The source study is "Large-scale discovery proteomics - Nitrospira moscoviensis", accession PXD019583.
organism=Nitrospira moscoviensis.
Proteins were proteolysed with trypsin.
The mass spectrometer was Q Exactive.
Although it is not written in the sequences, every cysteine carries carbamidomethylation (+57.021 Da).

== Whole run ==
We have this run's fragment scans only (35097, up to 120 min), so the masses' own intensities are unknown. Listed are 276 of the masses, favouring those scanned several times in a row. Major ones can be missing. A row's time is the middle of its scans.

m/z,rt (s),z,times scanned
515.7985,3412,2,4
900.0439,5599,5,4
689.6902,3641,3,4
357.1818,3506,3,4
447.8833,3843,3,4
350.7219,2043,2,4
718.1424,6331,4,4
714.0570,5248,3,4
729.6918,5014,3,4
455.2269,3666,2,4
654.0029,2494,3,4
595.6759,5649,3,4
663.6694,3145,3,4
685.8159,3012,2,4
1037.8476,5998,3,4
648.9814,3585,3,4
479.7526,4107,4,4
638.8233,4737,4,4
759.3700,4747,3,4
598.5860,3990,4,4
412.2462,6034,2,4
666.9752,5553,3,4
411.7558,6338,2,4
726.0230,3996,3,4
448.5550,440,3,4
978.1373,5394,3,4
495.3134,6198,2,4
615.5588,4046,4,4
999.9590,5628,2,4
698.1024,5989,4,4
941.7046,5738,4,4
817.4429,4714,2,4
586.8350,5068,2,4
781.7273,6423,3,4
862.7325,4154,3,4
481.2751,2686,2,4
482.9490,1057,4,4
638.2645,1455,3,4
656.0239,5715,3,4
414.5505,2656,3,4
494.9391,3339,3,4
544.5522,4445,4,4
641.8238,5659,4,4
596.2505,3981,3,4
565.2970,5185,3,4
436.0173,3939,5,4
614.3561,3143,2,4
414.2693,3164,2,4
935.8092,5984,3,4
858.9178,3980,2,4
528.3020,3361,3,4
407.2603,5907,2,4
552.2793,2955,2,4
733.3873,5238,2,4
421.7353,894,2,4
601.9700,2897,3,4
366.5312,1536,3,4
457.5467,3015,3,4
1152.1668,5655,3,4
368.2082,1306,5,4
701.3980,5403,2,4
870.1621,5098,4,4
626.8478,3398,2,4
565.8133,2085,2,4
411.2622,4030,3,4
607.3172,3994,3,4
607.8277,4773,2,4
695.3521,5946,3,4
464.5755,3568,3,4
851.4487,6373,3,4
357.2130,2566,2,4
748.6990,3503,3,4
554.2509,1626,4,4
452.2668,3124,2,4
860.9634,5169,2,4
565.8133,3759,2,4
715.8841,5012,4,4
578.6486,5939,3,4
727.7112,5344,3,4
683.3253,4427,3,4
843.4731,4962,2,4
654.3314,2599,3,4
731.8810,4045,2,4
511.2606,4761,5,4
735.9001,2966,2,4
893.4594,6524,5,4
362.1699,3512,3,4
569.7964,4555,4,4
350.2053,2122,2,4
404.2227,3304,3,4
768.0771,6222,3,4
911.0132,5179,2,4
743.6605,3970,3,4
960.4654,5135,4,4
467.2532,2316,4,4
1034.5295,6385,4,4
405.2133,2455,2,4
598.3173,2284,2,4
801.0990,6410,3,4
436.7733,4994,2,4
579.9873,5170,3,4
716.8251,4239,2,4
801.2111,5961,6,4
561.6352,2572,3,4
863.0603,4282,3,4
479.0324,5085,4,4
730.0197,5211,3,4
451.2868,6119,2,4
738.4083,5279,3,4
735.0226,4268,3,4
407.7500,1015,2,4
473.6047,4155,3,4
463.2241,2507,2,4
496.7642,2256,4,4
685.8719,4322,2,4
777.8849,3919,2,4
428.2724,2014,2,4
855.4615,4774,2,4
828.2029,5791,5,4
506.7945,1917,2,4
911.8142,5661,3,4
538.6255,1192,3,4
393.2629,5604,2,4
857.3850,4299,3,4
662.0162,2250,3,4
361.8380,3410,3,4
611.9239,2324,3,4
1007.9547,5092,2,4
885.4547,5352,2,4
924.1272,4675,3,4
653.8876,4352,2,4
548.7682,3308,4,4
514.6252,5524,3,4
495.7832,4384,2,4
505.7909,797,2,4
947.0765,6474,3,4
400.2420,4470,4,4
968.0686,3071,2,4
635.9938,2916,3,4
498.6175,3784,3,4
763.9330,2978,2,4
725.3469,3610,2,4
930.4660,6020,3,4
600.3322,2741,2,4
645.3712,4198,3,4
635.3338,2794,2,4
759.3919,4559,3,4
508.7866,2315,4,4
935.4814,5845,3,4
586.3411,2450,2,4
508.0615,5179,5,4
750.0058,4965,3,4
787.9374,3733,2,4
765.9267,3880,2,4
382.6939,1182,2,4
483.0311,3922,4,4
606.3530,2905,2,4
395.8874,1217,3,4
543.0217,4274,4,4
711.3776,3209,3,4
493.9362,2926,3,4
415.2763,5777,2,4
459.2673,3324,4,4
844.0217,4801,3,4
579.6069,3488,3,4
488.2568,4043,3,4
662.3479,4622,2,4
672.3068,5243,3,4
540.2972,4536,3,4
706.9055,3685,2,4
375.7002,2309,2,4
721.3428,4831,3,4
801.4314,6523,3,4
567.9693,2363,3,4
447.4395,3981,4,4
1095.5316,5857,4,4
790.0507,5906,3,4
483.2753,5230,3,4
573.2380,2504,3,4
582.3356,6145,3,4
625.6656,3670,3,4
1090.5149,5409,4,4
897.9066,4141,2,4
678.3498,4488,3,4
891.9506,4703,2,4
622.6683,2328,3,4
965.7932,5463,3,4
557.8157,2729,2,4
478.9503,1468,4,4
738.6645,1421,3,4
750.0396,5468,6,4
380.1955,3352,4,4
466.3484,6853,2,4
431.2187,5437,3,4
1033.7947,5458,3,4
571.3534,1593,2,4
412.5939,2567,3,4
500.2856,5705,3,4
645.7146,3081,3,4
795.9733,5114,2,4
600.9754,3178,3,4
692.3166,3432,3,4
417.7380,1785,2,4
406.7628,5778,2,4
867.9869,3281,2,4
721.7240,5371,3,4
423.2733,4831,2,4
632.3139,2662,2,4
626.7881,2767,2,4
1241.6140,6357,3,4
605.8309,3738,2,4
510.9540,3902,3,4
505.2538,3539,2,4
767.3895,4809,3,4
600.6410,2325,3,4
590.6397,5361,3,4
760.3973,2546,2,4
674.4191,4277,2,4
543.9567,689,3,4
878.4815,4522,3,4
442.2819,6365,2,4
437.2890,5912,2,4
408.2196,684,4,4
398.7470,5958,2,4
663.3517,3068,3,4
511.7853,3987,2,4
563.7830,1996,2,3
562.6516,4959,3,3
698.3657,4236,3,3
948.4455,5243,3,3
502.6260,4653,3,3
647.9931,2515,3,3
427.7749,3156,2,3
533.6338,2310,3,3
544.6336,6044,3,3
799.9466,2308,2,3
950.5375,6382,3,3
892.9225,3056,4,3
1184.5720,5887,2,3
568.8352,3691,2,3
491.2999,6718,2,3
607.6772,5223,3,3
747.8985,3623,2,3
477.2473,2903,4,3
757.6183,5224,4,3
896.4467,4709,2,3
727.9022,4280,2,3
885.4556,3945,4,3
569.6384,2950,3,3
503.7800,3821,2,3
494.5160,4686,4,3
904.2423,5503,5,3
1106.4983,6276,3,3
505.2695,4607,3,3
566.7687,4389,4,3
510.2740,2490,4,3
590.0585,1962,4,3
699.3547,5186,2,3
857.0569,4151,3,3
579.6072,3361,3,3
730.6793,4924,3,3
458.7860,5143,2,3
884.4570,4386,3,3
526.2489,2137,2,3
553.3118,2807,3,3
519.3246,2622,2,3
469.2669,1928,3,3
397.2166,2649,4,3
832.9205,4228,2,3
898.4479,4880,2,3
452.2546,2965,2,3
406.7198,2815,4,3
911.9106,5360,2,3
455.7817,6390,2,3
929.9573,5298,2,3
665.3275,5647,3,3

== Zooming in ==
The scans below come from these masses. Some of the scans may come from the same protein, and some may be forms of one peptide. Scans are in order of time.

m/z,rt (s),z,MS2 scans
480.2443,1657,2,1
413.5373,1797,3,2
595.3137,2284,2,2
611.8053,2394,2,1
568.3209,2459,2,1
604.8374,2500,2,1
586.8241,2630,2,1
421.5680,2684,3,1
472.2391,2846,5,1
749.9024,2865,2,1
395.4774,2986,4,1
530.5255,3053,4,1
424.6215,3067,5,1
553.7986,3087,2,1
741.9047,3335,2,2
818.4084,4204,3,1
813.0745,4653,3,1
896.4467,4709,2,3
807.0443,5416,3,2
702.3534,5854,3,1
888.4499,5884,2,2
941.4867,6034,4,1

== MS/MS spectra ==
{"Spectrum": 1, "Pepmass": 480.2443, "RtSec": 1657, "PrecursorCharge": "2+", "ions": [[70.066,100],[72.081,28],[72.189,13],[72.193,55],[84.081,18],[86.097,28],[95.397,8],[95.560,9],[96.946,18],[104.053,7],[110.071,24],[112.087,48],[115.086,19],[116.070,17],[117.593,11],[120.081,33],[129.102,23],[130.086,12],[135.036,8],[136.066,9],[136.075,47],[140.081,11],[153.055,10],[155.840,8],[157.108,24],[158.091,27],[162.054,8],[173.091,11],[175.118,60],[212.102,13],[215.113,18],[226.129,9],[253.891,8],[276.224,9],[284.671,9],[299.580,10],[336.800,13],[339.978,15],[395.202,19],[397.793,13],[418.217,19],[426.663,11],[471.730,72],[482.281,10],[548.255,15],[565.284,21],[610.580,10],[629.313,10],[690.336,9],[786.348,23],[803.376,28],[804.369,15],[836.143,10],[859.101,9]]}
Best match: RNFFYGR, 98%
Protein: Lipopolysaccharide core biosynthesis glycosyltransferase WaaE (waaE, A0A0K2GH34)
Peak assignments: 471.730 (prec-17(2+)) | 175.118 (y1) | 112.087 (immonium R-17) | 136.075 (immonium Y) | 120.081 (immonium F) | 803.376 (y6) | 158.091 (y1-17) | 157.108 (y1-18) | 786.348 (y6-17) | 565.284 (b4) | 395.202 (y3) | 418.217 (b3) | 215.113 (y2-17) | 548.255 (b4-17)

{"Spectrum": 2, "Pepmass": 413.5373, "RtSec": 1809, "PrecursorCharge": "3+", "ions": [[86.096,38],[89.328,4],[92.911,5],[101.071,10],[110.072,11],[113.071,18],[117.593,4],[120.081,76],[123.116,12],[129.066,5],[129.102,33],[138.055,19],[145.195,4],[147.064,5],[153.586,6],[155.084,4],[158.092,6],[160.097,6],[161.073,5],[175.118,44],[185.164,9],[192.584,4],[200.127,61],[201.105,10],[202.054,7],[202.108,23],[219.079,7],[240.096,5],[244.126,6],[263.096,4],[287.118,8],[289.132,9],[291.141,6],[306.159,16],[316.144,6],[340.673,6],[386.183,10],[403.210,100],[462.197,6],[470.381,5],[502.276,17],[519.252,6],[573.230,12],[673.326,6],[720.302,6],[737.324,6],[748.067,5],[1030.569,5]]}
Best match: AM[+15.9949]KDFQVPMR, 99%
Protein: DNA-directed RNA polymerase subunit alpha (rpoA, A0A0K2G9L2)
Peak assignments: 403.210 (y3) | 120.081 (immonium F) | 175.118 (y1) | 202.108 (y3(2+)) | 502.276 (y4) | 306.159 (y2) | 101.071 (immonium Q) | 386.183 (y3-17) | 289.132 (y2-17) | 219.079 (b2) | 244.126 (internal KD) | 673.326 (b6-64) | 737.324 (b6) | 153.586 (y2(2+)) | 519.252 (internal KDFQ) | 720.302 (b6-17) | 462.197 (b4) | 158.092 (y1-17)

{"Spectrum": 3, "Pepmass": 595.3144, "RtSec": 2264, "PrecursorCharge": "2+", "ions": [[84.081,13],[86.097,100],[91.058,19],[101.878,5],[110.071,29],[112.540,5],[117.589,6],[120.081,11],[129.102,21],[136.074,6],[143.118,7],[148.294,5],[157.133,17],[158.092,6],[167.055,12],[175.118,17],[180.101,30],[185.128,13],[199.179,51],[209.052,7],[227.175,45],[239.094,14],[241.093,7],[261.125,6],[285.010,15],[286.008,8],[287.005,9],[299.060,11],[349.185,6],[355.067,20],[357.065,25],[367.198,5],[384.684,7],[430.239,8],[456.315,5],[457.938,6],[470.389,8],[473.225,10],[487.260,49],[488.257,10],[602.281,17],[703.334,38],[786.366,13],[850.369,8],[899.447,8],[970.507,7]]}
Best match: ILLM[+15.9949]TN[+0.9840]GPSAR, 99%
Protein: ABC transporter, ATP-binding protein NrtD (NITMOv2_1273, A0A0K2G9Q5)
Peak assignments: 86.097 (immonium L/I) | 199.179 (a2) | 487.260 (y5) | 227.175 (b2) | 703.334 (y7) | 175.118 (y1) | 602.281 (y6) | 786.366 (y8-64) | 473.225 (y9-18(2+)) | 430.239 (y4) | 850.369 (y8) | 261.125 (internal LM[+15.9949]) | 158.092 (y1-17)

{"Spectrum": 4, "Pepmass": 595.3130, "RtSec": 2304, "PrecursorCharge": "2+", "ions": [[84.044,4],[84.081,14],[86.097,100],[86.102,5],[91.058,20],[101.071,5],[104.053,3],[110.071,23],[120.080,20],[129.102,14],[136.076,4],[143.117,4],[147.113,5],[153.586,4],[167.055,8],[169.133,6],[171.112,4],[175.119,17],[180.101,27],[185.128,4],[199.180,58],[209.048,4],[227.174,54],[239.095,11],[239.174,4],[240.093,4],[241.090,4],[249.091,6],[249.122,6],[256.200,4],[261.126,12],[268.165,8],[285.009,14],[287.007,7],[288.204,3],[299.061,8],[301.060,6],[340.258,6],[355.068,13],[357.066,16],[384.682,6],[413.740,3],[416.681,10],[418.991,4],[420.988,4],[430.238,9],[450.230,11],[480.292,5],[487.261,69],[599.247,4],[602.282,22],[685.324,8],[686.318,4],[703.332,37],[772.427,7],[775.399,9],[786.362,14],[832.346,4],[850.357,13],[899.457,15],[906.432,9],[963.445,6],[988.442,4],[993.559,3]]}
Same precursor as scan 3. The peaks in common include that scan's b2, y1, y4, y5, y6, y7 and y8.
Best match: ILLM[+15.9949]TN[+0.9840]GPSAR, 99%
Protein: ABC transporter, ATP-binding protein NrtD (NITMOv2_1273, A0A0K2G9Q5)
Peak assignments: 86.097 (immonium L/I) | 487.261 (y5) | 199.180 (a2) | 227.174 (b2) | 703.332 (y7) | 602.282 (y6) | 175.119 (y1) | 899.457 (y9-64) | 850.357 (y8) | 261.126 (internal LM[+15.9949]) | 416.681 (y8-18(2+)) | 430.238 (y4) | 685.324 (y7-18) | 340.258 (b3) | 249.091 (internal M[+15.9949]T) | 963.445 (y9) | 686.318 (y7-17) | 832.346 (y8-18) | 104.053 (immonium M)

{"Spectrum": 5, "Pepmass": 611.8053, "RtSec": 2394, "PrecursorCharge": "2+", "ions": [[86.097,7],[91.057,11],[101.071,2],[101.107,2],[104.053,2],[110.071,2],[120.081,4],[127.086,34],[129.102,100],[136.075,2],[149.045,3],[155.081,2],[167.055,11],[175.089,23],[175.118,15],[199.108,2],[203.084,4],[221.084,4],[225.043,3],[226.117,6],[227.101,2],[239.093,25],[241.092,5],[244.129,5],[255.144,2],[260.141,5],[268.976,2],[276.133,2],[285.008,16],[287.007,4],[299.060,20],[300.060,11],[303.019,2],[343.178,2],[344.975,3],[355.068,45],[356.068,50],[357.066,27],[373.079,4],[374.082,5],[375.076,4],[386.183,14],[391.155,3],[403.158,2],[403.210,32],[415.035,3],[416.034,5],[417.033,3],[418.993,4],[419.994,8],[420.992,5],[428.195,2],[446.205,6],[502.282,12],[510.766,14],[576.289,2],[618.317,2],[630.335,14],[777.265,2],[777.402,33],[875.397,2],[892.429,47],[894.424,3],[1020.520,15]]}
Relative to scan 2, the neutral mass is about 15.99 Da lighter. Recurring here: scan 2's y1, y3 and y4. Moved by the same mass: scan 2's b2 to 203.084, b4 to 446.205.
Best match: AMKDFQVPMR, 99%
Protein: DNA-directed RNA polymerase subunit alpha (rpoA, A0A0K2G9L2)
Peak assignments: 892.429 (y7) | 777.402 (y6) | 403.210 (y3) | 175.089 (a2) | 1020.520 (y8) | 175.118 (y1) | 510.766 (y8(2+)) | 630.335 (y5) | 386.183 (y3-17) | 502.282 (y4) | 446.205 (b4) | 120.081 (immonium F) | 203.084 (b2) | 104.053 (immonium M) | 875.397 (y7-17) | 576.289 (y9(2+)) | 101.071 (immonium Q) | 101.107 (immonium K) | 428.195 (b4-18)

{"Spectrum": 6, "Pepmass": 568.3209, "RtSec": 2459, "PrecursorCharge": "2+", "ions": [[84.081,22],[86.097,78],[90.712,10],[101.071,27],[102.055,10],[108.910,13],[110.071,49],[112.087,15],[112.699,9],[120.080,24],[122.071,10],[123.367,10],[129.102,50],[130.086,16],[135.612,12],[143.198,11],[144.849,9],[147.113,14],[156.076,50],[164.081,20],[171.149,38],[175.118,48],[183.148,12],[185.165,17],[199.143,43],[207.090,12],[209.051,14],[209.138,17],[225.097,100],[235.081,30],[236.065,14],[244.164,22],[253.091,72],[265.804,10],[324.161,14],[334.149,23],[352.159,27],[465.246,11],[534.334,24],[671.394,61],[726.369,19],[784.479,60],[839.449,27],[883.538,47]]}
Best match: N[+0.9840]HVIHFLVR, 98%
Protein: ABC transporter, ATP-binding protein NrtD (NITMOv2_1273, A0A0K2G9Q5)
Peak assignments: 225.097 (a2) | 86.097 (immonium L/I) | 253.091 (b2) | 671.394 (y5) | 784.479 (y6) | 110.071 (immonium H) | 175.118 (y1) | 883.538 (y7) | 235.081 (b2-18) | 352.159 (b3) | 534.334 (y4) | 120.080 (immonium F) | 334.149 (b3-18) | 112.087 (immonium R-17) | 324.161 (a3) | 236.065 (b2-17) | 465.246 (b4)

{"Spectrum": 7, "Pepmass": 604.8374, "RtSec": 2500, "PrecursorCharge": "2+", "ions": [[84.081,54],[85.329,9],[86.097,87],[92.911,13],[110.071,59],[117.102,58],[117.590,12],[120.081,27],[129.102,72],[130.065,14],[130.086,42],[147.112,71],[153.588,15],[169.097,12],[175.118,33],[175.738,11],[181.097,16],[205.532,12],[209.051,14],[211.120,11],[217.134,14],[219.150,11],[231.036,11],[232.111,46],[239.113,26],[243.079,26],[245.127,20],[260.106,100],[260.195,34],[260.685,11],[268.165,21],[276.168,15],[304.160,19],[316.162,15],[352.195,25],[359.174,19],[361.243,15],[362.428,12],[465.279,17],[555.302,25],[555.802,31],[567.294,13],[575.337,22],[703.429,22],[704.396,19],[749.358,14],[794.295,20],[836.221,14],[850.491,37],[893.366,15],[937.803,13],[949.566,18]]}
Best match: VCVFKDVTIK, 99%
Protein: ABC transporter, ATP-binding protein NrtD (NITMOv2_1273, A0A0K2G9Q5)
Peak assignments: 260.106 (b2) | 86.097 (immonium L/I) | 129.102 (y1-18) | 147.112 (y1) | 84.081 (immonium K-17) | 232.111 (a2) | 130.086 (y1-17) | 850.491 (y7) | 260.195 (y2) | 555.802 (y9(2+) iso1) | 120.081 (immonium F) | 555.302 (y9(2+)) | 703.429 (y6) | 575.337 (y5) | 359.174 (b3) | 949.566 (y8) | 276.168 (internal FK) | 361.243 (y3) | 749.358 (b6)

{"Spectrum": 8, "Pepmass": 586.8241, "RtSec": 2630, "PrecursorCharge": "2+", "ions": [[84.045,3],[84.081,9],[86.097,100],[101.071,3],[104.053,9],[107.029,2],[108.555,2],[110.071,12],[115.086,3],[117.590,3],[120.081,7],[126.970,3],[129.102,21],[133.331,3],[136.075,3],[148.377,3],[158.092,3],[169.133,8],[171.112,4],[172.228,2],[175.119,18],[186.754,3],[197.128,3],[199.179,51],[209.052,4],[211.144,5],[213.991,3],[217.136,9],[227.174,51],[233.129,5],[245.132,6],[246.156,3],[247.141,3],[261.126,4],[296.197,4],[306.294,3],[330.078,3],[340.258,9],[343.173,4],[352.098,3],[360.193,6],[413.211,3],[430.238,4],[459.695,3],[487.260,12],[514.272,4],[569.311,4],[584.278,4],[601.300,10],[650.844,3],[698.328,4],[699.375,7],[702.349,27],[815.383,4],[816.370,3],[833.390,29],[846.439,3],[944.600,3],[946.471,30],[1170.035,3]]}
Relative to scan 4, this peptide measures about 16.98 Da lighter. The peaks in common include that scan's b2, b3, y1, y4 and y5. Shifted by that mass: scan 4's y8 to 833.390, y9 to 946.471.
Best match: ILLMTNGPSAR, 99%
Protein: ABC transporter, ATP-binding protein NrtD (NITMOv2_1273, A0A0K2G9Q5)
Peak assignments: 86.097 (immonium L/I) | 199.179 (a2) | 227.174 (b2) | 946.471 (y9) | 833.390 (y8) | 702.349 (y7) | 175.119 (y1) | 487.260 (y5) | 601.300 (y6) | 340.258 (b3) | 104.053 (immonium M) | 217.136 (internal LM-28) | 245.132 (internal LM) | 584.278 (y6-17) | 430.238 (y4) | 815.383 (y8-18) | 246.156 (y2) | 158.092 (y1-17) | 413.211 (y4-17) | 816.370 (y8-17)

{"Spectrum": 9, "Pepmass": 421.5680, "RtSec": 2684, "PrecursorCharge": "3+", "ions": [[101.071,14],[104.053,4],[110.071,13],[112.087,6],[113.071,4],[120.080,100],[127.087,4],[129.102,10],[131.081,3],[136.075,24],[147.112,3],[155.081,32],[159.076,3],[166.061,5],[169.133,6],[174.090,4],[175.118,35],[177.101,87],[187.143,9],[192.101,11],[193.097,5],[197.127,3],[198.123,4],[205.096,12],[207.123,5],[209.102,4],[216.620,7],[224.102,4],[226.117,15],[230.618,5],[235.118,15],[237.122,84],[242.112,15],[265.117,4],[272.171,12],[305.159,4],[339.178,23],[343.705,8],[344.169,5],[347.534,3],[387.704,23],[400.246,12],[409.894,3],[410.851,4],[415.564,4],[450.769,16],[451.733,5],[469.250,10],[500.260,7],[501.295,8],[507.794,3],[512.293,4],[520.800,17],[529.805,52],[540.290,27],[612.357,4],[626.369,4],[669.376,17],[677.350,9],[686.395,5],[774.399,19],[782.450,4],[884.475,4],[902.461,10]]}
Best match: GFGTTIGNALRR, 99%
Protein: DNA-directed RNA polymerase subunit alpha (rpoA, A0A0K2G9L2)
Peak assignments: 120.080 (immonium F) | 177.101 (a2) | 529.805 (y10(2+)) | 175.118 (y1) | 520.800 (y10-18(2+)) | 669.376 (y6-17) | 450.769 (y8(2+)) | 205.096 (b2) | 400.246 (y7(2+)) | 343.705 (y6(2+)) | 501.295 (y9(2+)) | 112.087 (immonium R-17) | 686.395 (y6) | 612.357 (y5-17) | 415.564 (prec-18(3+)) | 131.081 (internal GT-28) | 159.076 (internal GT)
Further peaks fit a co-eluting peptide: TYPGAPHAFFR (3+, m/z 421.88): 265.117 (b2) | 469.250 (y3) | 540.290 (y4) | 677.350 (y5) | 774.399 (y6) | 902.461 (y8)

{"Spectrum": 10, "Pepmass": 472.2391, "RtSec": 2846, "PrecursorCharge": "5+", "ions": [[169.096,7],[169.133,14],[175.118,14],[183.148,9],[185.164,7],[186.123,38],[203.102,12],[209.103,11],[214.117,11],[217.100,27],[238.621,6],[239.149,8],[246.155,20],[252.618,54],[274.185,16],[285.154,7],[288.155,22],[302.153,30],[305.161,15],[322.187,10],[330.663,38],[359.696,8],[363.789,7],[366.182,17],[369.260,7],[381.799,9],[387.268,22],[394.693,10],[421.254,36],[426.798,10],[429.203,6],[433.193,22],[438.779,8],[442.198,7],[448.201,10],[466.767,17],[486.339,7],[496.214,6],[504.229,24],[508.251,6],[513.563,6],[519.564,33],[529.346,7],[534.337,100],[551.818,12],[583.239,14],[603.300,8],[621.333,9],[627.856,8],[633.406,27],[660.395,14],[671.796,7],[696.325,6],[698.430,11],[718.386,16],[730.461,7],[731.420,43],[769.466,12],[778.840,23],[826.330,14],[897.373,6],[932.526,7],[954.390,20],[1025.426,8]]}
Best match: HASHAVGAGSADGHSVDAPVLVRF, 99%
Protein: ABC transporter, ATP-binding protein NrtD (NITMOv2_1273, A0A0K2G9Q5)
Peak assignments: 534.337 (y4) | 252.618 (b5(2+)) | 330.663 (b7(2+)) | 421.254 (y3) | 519.564 (b17(3+)) | 302.153 (b6(2+)) | 217.100 (b4(2+)) | 633.406 (y5) | 504.229 (b5) | 778.840 (b17(2+)) | 433.193 (b4) | 366.182 (b8(2+)) | 305.161 (y2-17) | 551.818 (y10(2+)) | 209.103 (b2) | 322.187 (y2) | 394.693 (b9(2+)) | 448.201 (b15(3+)) | 603.300 (b6) | 730.461 (y6) | 285.154 (internal VGAG) | 169.096 (internal AP) | 671.796 (b15(2+)) | 369.260 (internal LVR) | 429.203 (b10-18(2+))

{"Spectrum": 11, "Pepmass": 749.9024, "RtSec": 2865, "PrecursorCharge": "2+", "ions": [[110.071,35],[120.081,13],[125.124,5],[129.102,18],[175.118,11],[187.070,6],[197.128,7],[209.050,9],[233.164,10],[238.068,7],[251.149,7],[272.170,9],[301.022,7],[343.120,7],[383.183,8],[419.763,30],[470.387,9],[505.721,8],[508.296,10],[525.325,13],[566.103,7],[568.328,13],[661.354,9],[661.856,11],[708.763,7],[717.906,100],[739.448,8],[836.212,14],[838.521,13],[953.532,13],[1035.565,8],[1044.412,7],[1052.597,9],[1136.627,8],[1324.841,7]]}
Best match: IGEM[+15.9949]VDVTIPRPR, 90%
Protein: ABC transporter, ATP-binding protein NrtD (NITMOv2_1273, A0A0K2G9Q5)
Peak assignments: 717.906 (prec-64(2+)) | 419.763 (y7(2+)) | 525.325 (y4) | 838.521 (y7) | 953.532 (y8) | 175.118 (y1) | 508.296 (y4-17) | 1052.597 (y9) | 272.170 (y2) | 739.448 (y6)

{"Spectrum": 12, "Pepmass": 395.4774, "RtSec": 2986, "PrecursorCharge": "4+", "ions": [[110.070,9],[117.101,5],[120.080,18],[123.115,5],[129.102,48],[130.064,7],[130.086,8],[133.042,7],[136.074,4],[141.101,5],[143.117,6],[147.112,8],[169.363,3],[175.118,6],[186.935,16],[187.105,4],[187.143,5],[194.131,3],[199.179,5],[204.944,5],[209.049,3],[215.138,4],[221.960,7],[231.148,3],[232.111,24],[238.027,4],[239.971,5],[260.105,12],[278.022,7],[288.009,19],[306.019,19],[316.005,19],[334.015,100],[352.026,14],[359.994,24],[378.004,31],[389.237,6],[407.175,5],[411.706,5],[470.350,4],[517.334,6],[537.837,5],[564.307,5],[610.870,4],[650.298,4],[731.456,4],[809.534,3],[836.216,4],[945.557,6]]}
Relative to scan 7, this peptide measures about 370.22 Da heavier. Recurring here: that scan's b2 and y1. Shifted by that mass: that scan's y3 to 731.456 (y6 here), y5 to 945.557 (y8 here).
Best match: VCVFKDVTIKIEK, 99%
Protein: ABC transporter, ATP-binding protein NrtD (NITMOv2_1273, A0A0K2G9Q5)
Peak assignments: 129.102 (y1-18) | 232.111 (a2) | 120.080 (immonium F) | 260.105 (b2) | 147.112 (y1) | 130.086 (y1-17) | 133.042 (immonium C(cam)) | 517.334 (y4) | 389.237 (y3) | 945.557 (y8) | 731.456 (y6) | 610.870 (y10(2+))

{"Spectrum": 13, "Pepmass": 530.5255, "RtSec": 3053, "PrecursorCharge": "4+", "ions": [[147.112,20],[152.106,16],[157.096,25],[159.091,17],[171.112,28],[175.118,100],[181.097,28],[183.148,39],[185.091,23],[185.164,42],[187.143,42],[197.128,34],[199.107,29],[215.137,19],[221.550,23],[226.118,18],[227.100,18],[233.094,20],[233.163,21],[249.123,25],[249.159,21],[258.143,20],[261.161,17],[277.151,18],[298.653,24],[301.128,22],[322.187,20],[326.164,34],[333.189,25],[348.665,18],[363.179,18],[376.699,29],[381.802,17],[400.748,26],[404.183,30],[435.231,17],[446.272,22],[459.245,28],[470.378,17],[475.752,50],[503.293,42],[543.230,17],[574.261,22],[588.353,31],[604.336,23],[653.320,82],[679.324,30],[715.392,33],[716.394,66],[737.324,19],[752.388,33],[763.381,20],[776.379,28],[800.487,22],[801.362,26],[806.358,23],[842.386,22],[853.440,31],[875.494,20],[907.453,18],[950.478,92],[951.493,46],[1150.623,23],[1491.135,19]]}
Best match: LTQPLDHYSIPTVGHHFR with an M+1 precursor, 99%
Protein: Lipopolysaccharide core biosynthesis glycosyltransferase WaaE (waaE, A0A0K2GH34)
Peak assignments: 175.118 (y1) | 950.478 (y8) | 653.320 (y5) | 475.752 (y8(2+)) | 187.143 (a2) | 197.128 (b2-18) | 752.388 (y6) | 853.440 (y7) | 376.699 (y6(2+)) | 459.245 (y3) | 298.653 (y4(2+)) | 1150.623 (y10) | 322.187 (y2) | 258.143 (internal TVG) | 215.137 (b2)

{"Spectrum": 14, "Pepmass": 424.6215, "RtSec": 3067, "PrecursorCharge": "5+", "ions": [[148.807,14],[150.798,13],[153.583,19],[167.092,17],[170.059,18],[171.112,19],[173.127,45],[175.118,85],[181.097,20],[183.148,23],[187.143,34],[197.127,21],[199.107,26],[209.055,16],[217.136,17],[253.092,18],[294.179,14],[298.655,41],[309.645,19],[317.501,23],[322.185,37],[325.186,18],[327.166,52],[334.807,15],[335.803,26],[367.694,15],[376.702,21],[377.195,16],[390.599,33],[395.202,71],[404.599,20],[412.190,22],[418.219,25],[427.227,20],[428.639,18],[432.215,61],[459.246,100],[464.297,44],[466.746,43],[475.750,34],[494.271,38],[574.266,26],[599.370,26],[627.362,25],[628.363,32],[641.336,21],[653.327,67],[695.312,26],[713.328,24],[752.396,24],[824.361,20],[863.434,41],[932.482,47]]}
Best match: LTQPLDHYSIPTVGHHFR with an M+1 precursor, 90%
Protein: Lipopolysaccharide core biosynthesis glycosyltransferase WaaE (waaE, A0A0K2GH34)
Peak assignments: 459.246 (y3) | 175.118 (y1) | 395.202 (internal TVGH) | 653.327 (y5) | 327.166 (y5(2+)) | 932.482 (y8-18) | 466.746 (y8-18(2+)) | 298.655 (y4(2+)) | 322.185 (y2) | 475.750 (y8(2+)) | 187.143 (a2) | 199.107 (internal PT) | 418.219 (y7-18(2+)) | 752.396 (y6) | 713.328 (internal PLDHYS) | 317.501 (y8(3+)) | 197.127 (b2-18) | 376.702 (y6(2+)) | 427.227 (y7(2+)) | 181.097 (internal PT-18) | 171.112 (internal PT-28) | 325.186 (b3-18) | 253.092 (internal DH)

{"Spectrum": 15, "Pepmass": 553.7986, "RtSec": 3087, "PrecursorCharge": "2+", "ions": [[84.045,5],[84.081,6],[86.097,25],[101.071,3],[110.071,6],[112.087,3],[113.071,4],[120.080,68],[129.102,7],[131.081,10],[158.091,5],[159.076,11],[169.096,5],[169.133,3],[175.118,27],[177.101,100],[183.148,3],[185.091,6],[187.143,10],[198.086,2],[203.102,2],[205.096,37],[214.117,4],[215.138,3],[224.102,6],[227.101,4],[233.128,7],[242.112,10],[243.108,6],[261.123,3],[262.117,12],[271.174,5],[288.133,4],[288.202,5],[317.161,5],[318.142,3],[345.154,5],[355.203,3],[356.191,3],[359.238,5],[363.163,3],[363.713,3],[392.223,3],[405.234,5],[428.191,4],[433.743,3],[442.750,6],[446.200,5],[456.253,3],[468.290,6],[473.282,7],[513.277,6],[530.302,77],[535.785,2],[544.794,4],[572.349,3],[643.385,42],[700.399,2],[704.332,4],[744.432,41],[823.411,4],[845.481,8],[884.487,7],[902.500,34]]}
Compared with scan 9, the neutral mass is about 156.10 Da lighter. The peaks in common include that scan's b2 and y1. Moved by the same mass: that scan's y6 to 530.302 (y5 here).
Best match: GFGTTIGNALR, 99%
Protein: DNA-directed RNA polymerase subunit alpha (rpoA, A0A0K2G9L2)
Peak assignments: 177.101 (a2) | 530.302 (y5) | 120.080 (immonium F) | 643.385 (y6) | 744.432 (y7) | 205.096 (b2) | 902.500 (y9) | 175.118 (y1) | 86.097 (immonium L/I) | 262.117 (b3) | 159.076 (internal GT) | 131.081 (internal GT-28) | 187.143 (internal TI-28) | 845.481 (y8) | 884.487 (y9-18) | 473.282 (y4) | 185.091 (internal TT-18) | 442.750 (y9-18(2+)) | 243.108 (internal GNA) | 513.277 (y5-17) | 345.154 (b4-18) | 446.200 (b5-18) | 359.238 (y3) | 271.174 (y2-17) | 158.091 (y1-17) | 288.202 (y2) | 544.794 (prec-18(2+)) | 356.191 (internal IGNA) | 363.163 (b4) | 112.087 (immonium R-17) | 456.253 (y4-17) | 215.138 (internal TI) | 363.713 (y7-18(2+)) | 203.102 (internal TT)

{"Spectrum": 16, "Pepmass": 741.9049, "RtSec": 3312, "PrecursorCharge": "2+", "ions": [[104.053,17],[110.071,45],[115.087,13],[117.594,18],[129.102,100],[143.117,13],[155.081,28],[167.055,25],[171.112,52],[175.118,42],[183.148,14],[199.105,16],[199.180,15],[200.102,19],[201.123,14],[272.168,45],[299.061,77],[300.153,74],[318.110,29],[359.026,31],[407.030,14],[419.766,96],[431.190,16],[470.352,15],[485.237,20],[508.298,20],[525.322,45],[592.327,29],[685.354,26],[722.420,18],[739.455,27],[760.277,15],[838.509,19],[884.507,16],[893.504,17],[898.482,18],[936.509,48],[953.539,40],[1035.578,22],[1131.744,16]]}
Compared with scan 11, the neutral mass is about 15.99 Da lighter. Recurring here: that scan's y1, y2, y4, y6, y7, y7(2+) and y8.
Best match: IGEMVDVTIPRPR, 99%
Protein: ABC transporter, ATP-binding protein NrtD (NITMOv2_1273, A0A0K2G9Q5)
Peak assignments: 419.766 (y7(2+)) | 300.153 (b3) | 171.112 (b2) | 936.509 (y8-17) | 525.322 (y4) | 272.168 (y2) | 175.118 (y1) | 953.539 (y8) | 318.110 (internal GEM) | 592.327 (y10(2+)) | 739.455 (y6) | 685.354 (y12(2+)) | 1035.578 (y9-17) | 508.298 (y4-17) | 838.509 (y7) | 722.420 (y6-17) | 104.053 (immonium M) | 431.190 (b4) | 201.123 (internal VT) | 143.117 (a2)

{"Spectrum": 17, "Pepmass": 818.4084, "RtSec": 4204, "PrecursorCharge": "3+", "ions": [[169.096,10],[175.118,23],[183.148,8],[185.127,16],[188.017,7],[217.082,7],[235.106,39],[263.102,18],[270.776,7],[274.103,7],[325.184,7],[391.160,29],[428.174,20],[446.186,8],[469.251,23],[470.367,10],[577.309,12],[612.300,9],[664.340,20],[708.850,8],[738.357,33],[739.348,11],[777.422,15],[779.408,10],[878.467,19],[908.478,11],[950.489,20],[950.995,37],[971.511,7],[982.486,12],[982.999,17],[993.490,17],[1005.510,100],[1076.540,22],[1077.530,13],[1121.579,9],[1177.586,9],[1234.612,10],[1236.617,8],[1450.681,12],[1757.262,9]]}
Best match: DFQVPM[+15.9949]RVEVDKDTLSPTFGR, 99%
Protein: DNA-directed RNA polymerase subunit alpha (rpoA, A0A0K2G9L2)
Peak assignments: 235.106 (a2) | 950.995 (y17-64(2+) iso1) | 391.160 (b3) | 175.118 (y1) | 664.340 (y6) | 950.489 (y17-64(2+)) | 878.467 (y8) | 263.102 (b2) | 993.490 (y9) | 777.422 (y7) | 577.309 (y5) | 982.486 (y17(2+)) | 1121.579 (y10) | 1236.617 (y11) | 325.184 (internal QVP)

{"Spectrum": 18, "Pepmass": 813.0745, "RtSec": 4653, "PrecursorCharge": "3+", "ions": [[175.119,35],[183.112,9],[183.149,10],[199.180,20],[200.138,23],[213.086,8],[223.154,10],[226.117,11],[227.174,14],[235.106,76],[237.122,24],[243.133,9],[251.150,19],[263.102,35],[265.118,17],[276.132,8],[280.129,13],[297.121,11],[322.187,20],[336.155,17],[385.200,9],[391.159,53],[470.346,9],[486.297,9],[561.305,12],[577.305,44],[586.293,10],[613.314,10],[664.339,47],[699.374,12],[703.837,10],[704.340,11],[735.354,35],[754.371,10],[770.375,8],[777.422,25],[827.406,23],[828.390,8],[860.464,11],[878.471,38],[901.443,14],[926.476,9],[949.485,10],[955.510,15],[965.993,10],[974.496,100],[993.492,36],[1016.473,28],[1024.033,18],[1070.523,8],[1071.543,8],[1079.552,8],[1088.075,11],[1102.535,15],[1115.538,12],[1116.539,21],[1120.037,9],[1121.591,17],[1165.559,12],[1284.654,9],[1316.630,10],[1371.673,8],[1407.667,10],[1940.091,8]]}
Against scan 17, this peptide measures about 16.00 Da lighter. Recurring here: scan 17's b3, y1, y5, y6, y7, y8, y9 and y10. Moved by the same mass, divided by the ion's charge: scan 17's y17(2+) to 974.496.
Best match: DFQVPMRVEVDKDTLSPTFGR, 99%
Protein: DNA-directed RNA polymerase subunit alpha (rpoA, A0A0K2G9L2)
Peak assignments: 974.496 (y17(2+)) | 235.106 (a2) | 391.159 (b3) | 664.339 (y6) | 577.305 (y5) | 878.471 (y8) | 993.492 (y9) | 175.119 (y1) | 263.102 (b2) | 777.422 (y7) | 1024.033 (y18(2+)) | 1121.591 (y10) | 1102.535 (b9) | 561.305 (y10(2+)) | 1088.075 (y19(2+)) | 860.464 (y15(2+)) | 613.314 (internal PMRVE) | 1316.630 (b11) | 965.993 (y17-17(2+)) | 385.200 (internal PMR) | 1079.552 (y19-17(2+)) | 276.132 (internal FQ)
Further peaks fit a co-eluting peptide: TYALHLIDTPGHVDFTYEVSR (3+, m/z 812.07): 265.118 (b2) | 336.155 (b3) | 586.293 (b5) | 754.371 (y6) | 901.443 (y7) | 1016.473 (y8) | 1115.538 (y9)

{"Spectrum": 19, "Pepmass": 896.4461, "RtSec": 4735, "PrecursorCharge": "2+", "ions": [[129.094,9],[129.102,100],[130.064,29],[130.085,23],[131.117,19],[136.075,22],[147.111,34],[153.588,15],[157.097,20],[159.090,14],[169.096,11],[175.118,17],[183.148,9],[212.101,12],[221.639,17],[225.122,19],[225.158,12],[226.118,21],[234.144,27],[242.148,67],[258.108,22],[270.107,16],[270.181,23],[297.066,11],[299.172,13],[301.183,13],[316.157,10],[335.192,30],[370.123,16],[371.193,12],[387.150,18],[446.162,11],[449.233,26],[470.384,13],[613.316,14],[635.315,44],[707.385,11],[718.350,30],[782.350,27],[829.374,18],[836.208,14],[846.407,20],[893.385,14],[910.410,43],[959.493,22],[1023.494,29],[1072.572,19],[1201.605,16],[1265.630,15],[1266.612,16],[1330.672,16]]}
Best match: GVIQEELIQM[+15.9949]WNTSK, 99%
Protein: ABC transporter, ATP-binding protein NrtD (NITMOv2_1273, A0A0K2G9Q5)
Peak assignments: 129.102 (a2) | 242.148 (internal IQ) | 635.315 (y5) | 910.410 (y7) | 147.111 (y1) | 335.192 (y3) | 718.350 (y6-64) | 1023.494 (y8) | 234.144 (y2) | 782.350 (y6) | 449.233 (y4) | 130.085 (y1-17) | 270.181 (b3) | 959.493 (y8-64) | 258.108 (internal QE) | 157.097 (b2) | 846.407 (y7-64) | 1072.572 (y9-64) | 387.150 (internal QEE) | 1265.630 (y10) | 893.385 (y7-17) | 159.090 (immonium W) | 371.193 (internal IQE)

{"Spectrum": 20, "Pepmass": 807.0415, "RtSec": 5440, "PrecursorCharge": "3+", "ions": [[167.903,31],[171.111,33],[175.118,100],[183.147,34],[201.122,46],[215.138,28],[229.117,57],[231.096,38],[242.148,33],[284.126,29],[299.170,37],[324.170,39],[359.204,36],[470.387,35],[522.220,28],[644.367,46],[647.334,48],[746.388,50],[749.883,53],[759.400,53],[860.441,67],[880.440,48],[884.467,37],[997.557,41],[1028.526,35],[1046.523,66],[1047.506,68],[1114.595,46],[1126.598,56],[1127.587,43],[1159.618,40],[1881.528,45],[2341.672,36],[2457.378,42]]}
Best match: M[+15.9949]TDYDKLTM[+15.9949]EIWTDATISPR, 90%
Protein: DNA-directed RNA polymerase subunit alpha (rpoA, A0A0K2G9L2)
Peak assignments: 175.118 (y1) | 860.441 (y8) | 1046.523 (y9) | 759.400 (y7) | 880.440 (y15-18(2+)) | 644.367 (y6) | 1159.618 (y10) | 359.204 (y3) | 1028.526 (y17(2+)) | 522.220 (internal DYDK)

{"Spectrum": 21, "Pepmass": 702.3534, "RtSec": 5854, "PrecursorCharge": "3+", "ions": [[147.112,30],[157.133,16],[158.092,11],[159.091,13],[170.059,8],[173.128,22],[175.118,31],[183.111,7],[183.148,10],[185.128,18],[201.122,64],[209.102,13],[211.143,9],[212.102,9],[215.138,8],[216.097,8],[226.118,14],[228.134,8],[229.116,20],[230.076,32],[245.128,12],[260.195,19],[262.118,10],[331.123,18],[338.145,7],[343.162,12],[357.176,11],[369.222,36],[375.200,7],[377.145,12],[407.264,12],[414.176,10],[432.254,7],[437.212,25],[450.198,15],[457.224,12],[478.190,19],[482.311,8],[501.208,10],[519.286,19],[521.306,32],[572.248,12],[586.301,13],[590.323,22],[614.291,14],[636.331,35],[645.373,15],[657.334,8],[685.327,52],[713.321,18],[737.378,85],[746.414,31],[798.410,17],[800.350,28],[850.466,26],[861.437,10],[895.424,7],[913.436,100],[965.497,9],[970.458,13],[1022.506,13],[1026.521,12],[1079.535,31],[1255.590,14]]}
Best match: LSFEHALDIGGDLTDNFIK, 99%
Protein: ATP synthase gamma chain (atpG, A0A0K2G6Y5)
Peak assignments: 913.436 (b8) | 737.378 (y6) | 201.122 (b2) | 685.327 (b6) | 636.331 (y5) | 230.076 (internal DN) | 521.306 (y4) | 1079.535 (y10) | 147.112 (y1) | 850.466 (y7) | 437.212 (internal HALD) | 173.128 (a2) | 229.116 (internal LD) | 260.195 (y2) | 478.190 (internal TDNF) | 331.123 (internal TDN) | 185.128 (internal AL) | 798.410 (b7) | 157.133 (internal AL-28) | 1255.590 (b12) | 614.291 (b5) | 1022.506 (y9) | 209.102 (internal HA) | 343.162 (internal DIGG) | 1026.521 (b9) | 377.145 (internal DNF) | 407.264 (y3) | 457.224 (b8(2+)) | 414.176 (internal FEH) | 262.118 (internal NF) | 501.208 (internal SFEH) | 965.497 (y8) | 228.134 (internal IGG) | 215.138 (internal LT) | 657.334 (a6) | 375.200 (internal NFI) | 183.111 (b2-18) | 895.424 (b8-18) | 338.145 (internal EHA)

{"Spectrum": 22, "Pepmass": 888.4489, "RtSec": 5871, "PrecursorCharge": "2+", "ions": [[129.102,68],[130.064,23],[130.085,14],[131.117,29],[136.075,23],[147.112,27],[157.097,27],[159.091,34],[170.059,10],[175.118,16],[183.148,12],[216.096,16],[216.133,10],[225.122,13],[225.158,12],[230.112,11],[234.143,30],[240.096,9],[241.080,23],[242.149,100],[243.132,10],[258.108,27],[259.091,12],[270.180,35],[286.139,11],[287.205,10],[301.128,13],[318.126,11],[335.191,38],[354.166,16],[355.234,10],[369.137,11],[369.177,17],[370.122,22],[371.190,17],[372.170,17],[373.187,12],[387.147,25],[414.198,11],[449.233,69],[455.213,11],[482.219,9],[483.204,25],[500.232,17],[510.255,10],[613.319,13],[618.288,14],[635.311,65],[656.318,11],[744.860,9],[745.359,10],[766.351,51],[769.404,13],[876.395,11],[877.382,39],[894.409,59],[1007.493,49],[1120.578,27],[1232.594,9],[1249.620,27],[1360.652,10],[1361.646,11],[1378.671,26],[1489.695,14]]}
Relative to scan 19, this peptide measures about 15.99 Da lighter. Recurring here: scan 19's b2, b3, y1, y2, y3, y4 and y5. Shifted by that mass: scan 19's y6 to 766.351, y7 to 894.409, y8 to 1007.493, y10 to 1249.620.
Best match: GVIQEELIQMWNTSK, 99%
Protein: ABC transporter, ATP-binding protein NrtD (NITMOv2_1273, A0A0K2G9Q5)
Peak assignments: 242.149 (internal IQ) | 449.233 (y4) | 129.102 (a2) | 635.311 (y5) | 894.409 (y7) | 766.351 (y6) | 1007.493 (y8) | 877.382 (y7-17) | 335.191 (y3) | 270.180 (b3) | 159.091 (immonium W) | 234.143 (y2) | 258.108 (internal QE) | 147.112 (y1) | 1120.578 (y9) | 157.097 (b2) | 1249.620 (y10) | 1378.671 (y11) | 387.147 (internal QEE) | 241.080 (internal EE-18) | 500.232 (internal IQEE) | 371.190 (internal IQE) | 216.096 (internal NT) | 130.085 (y1-17) | 618.288 (y5-17) | 1489.695 (y12-17) | 225.122 (internal EL-18) | 769.404 (b7) | 301.128 (internal WN) | 373.187 (internal IQM) | 259.091 (internal EE) | 656.318 (b6) | 1361.646 (y11-18 iso1) | 369.137 (internal QEE-18) | 318.126 (internal MW) | 230.112 (internal QE-28) | 876.395 (y7-18) | 745.359 (y12-18(2+) iso1) | 355.234 (internal LIQ) | 243.132 (internal EL) | 1360.652 (y11-18) | 510.255 (b5-17) | 216.133 (y2-18) | 240.096 (internal QE-18) | 744.860 (y12-18(2+)) | 1232.594 (y10-17)

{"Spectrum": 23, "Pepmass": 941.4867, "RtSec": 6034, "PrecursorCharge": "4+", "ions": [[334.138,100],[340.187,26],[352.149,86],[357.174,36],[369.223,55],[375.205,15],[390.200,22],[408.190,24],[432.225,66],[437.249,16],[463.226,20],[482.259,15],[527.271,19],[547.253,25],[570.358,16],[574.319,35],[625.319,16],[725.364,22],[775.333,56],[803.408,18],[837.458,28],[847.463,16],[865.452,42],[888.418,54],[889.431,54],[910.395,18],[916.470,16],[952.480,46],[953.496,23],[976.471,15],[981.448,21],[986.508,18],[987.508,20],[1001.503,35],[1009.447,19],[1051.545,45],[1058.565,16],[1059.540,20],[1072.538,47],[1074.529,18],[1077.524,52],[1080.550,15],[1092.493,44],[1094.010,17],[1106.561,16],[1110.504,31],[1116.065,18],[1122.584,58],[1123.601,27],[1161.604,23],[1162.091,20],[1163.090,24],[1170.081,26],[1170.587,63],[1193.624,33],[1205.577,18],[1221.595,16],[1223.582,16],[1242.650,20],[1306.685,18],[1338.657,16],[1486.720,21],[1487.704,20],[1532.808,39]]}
Best match: GSDIVHDADVTILTPDLHIATLDKDASLDIEMTVK with an M+1 precursor, 60% / GTNDKESPM[+15.9949]PAIHKPPISLSLPELAAVDTWLYVR with an M+1 precursor, 15%
More than one peptide fits the precursor and some of the fragments.
Protein: DNA-directed RNA polymerase subunit alpha (rpoA, A0A0K2G9L2), if the peptide is right
Peak assignments under the best match: 1092.493 (b11-18) | 1110.504 (b11) | 1163.090 (y21(2+)) | 1009.447 (b10) | 1205.577 (b12-18) | 910.395 (b9) | 1223.582 (b12) | 1106.561 (y10) | 1221.595 (y11)

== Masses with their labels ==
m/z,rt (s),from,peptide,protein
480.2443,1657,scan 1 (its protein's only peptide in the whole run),RNFFYGR,waaE (rests on one peptide)
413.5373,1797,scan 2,AM[+15.9949]KDFQVPMR,rpoA
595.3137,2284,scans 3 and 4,ILLM[+15.9949]TN[+0.9840]GPSAR,"ABC transporter, ATP-binding protein NrtD (A0A0K2G9Q5)"
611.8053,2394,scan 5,AMKDFQVPMR,rpoA
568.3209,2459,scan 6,N[+0.9840]HVIHFLVR,"ABC transporter, ATP-binding protein NrtD (A0A0K2G9Q5)"
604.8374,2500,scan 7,VCVFKDVTIK,"ABC transporter, ATP-binding protein NrtD (A0A0K2G9Q5)"
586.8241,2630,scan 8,ILLMTNGPSAR,"ABC transporter, ATP-binding protein NrtD (A0A0K2G9Q5)"
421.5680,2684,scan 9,GFGTTIGNALRR,rpoA
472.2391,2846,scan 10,HASHAVGAGSADGHSVDAPVLVRF,"ABC transporter, ATP-binding protein NrtD (A0A0K2G9Q5)"
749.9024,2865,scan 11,IGEM[+15.9949]VDVTIPRPR,"ABC transporter, ATP-binding protein NrtD (A0A0K2G9Q5)"
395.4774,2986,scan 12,VCVFKDVTIKIEK,"ABC transporter, ATP-binding protein NrtD (A0A0K2G9Q5)"
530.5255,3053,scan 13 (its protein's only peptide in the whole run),LTQPLDHYSIPTVGHHFR with an M+1 precursor,waaE (rests on one peptide)
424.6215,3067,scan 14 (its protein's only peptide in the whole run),LTQPLDHYSIPTVGHHFR with an M+1 precursor,waaE (rests on one peptide)
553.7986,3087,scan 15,GFGTTIGNALR,rpoA
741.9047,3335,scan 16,IGEMVDVTIPRPR,"ABC transporter, ATP-binding protein NrtD (A0A0K2G9Q5)"
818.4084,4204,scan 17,DFQVPM[+15.9949]RVEVDKDTLSPTFGR,rpoA
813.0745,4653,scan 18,DFQVPMRVEVDKDTLSPTFGR,rpoA
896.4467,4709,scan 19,GVIQEELIQM[+15.9949]WNTSK,"ABC transporter, ATP-binding protein NrtD (A0A0K2G9Q5)"
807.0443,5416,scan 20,M[+15.9949]TDYDKLTM[+15.9949]EIWTDATISPR,rpoA
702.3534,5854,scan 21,LSFEHALDIGGDLTDNFIK,atpG
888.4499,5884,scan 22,GVIQEELIQMWNTSK,"ABC transporter, ATP-binding protein NrtD (A0A0K2G9Q5)"
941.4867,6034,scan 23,GSDIVHDADVTILTPDLHIATLDKDASLDIEMTVK with an M+1 precursor (uncertain),"rpoA, if the peptide is right"

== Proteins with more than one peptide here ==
- Scans 1, 13 and 14: 2 peptides of Lipopolysaccharide core biosynthesis glycosyltransferase WaaE (waaE, A0A0K2GH34). These scans cover residues 112-118 and 159-176 of its 253 residues.
- Scans 2, 5, 9, 15, 17, 18 and 20: 5 peptides of DNA-directed RNA polymerase subunit alpha (rpoA, A0A0K2G9L2). These scans cover residues 4-27, 36-47 and 193-212 of its 332 residues. Scan 23 may belong here too.
- Scans 3, 4, 6, 7, 8, 10, 11, 12, 16, 19 and 22: 7 peptides of ABC transporter, ATP-binding protein NrtD (NITMOv2_1273, A0A0K2G9Q5). These scans cover residues 22-34, 175-189, 209-232 and 248-280 of its 280 residues.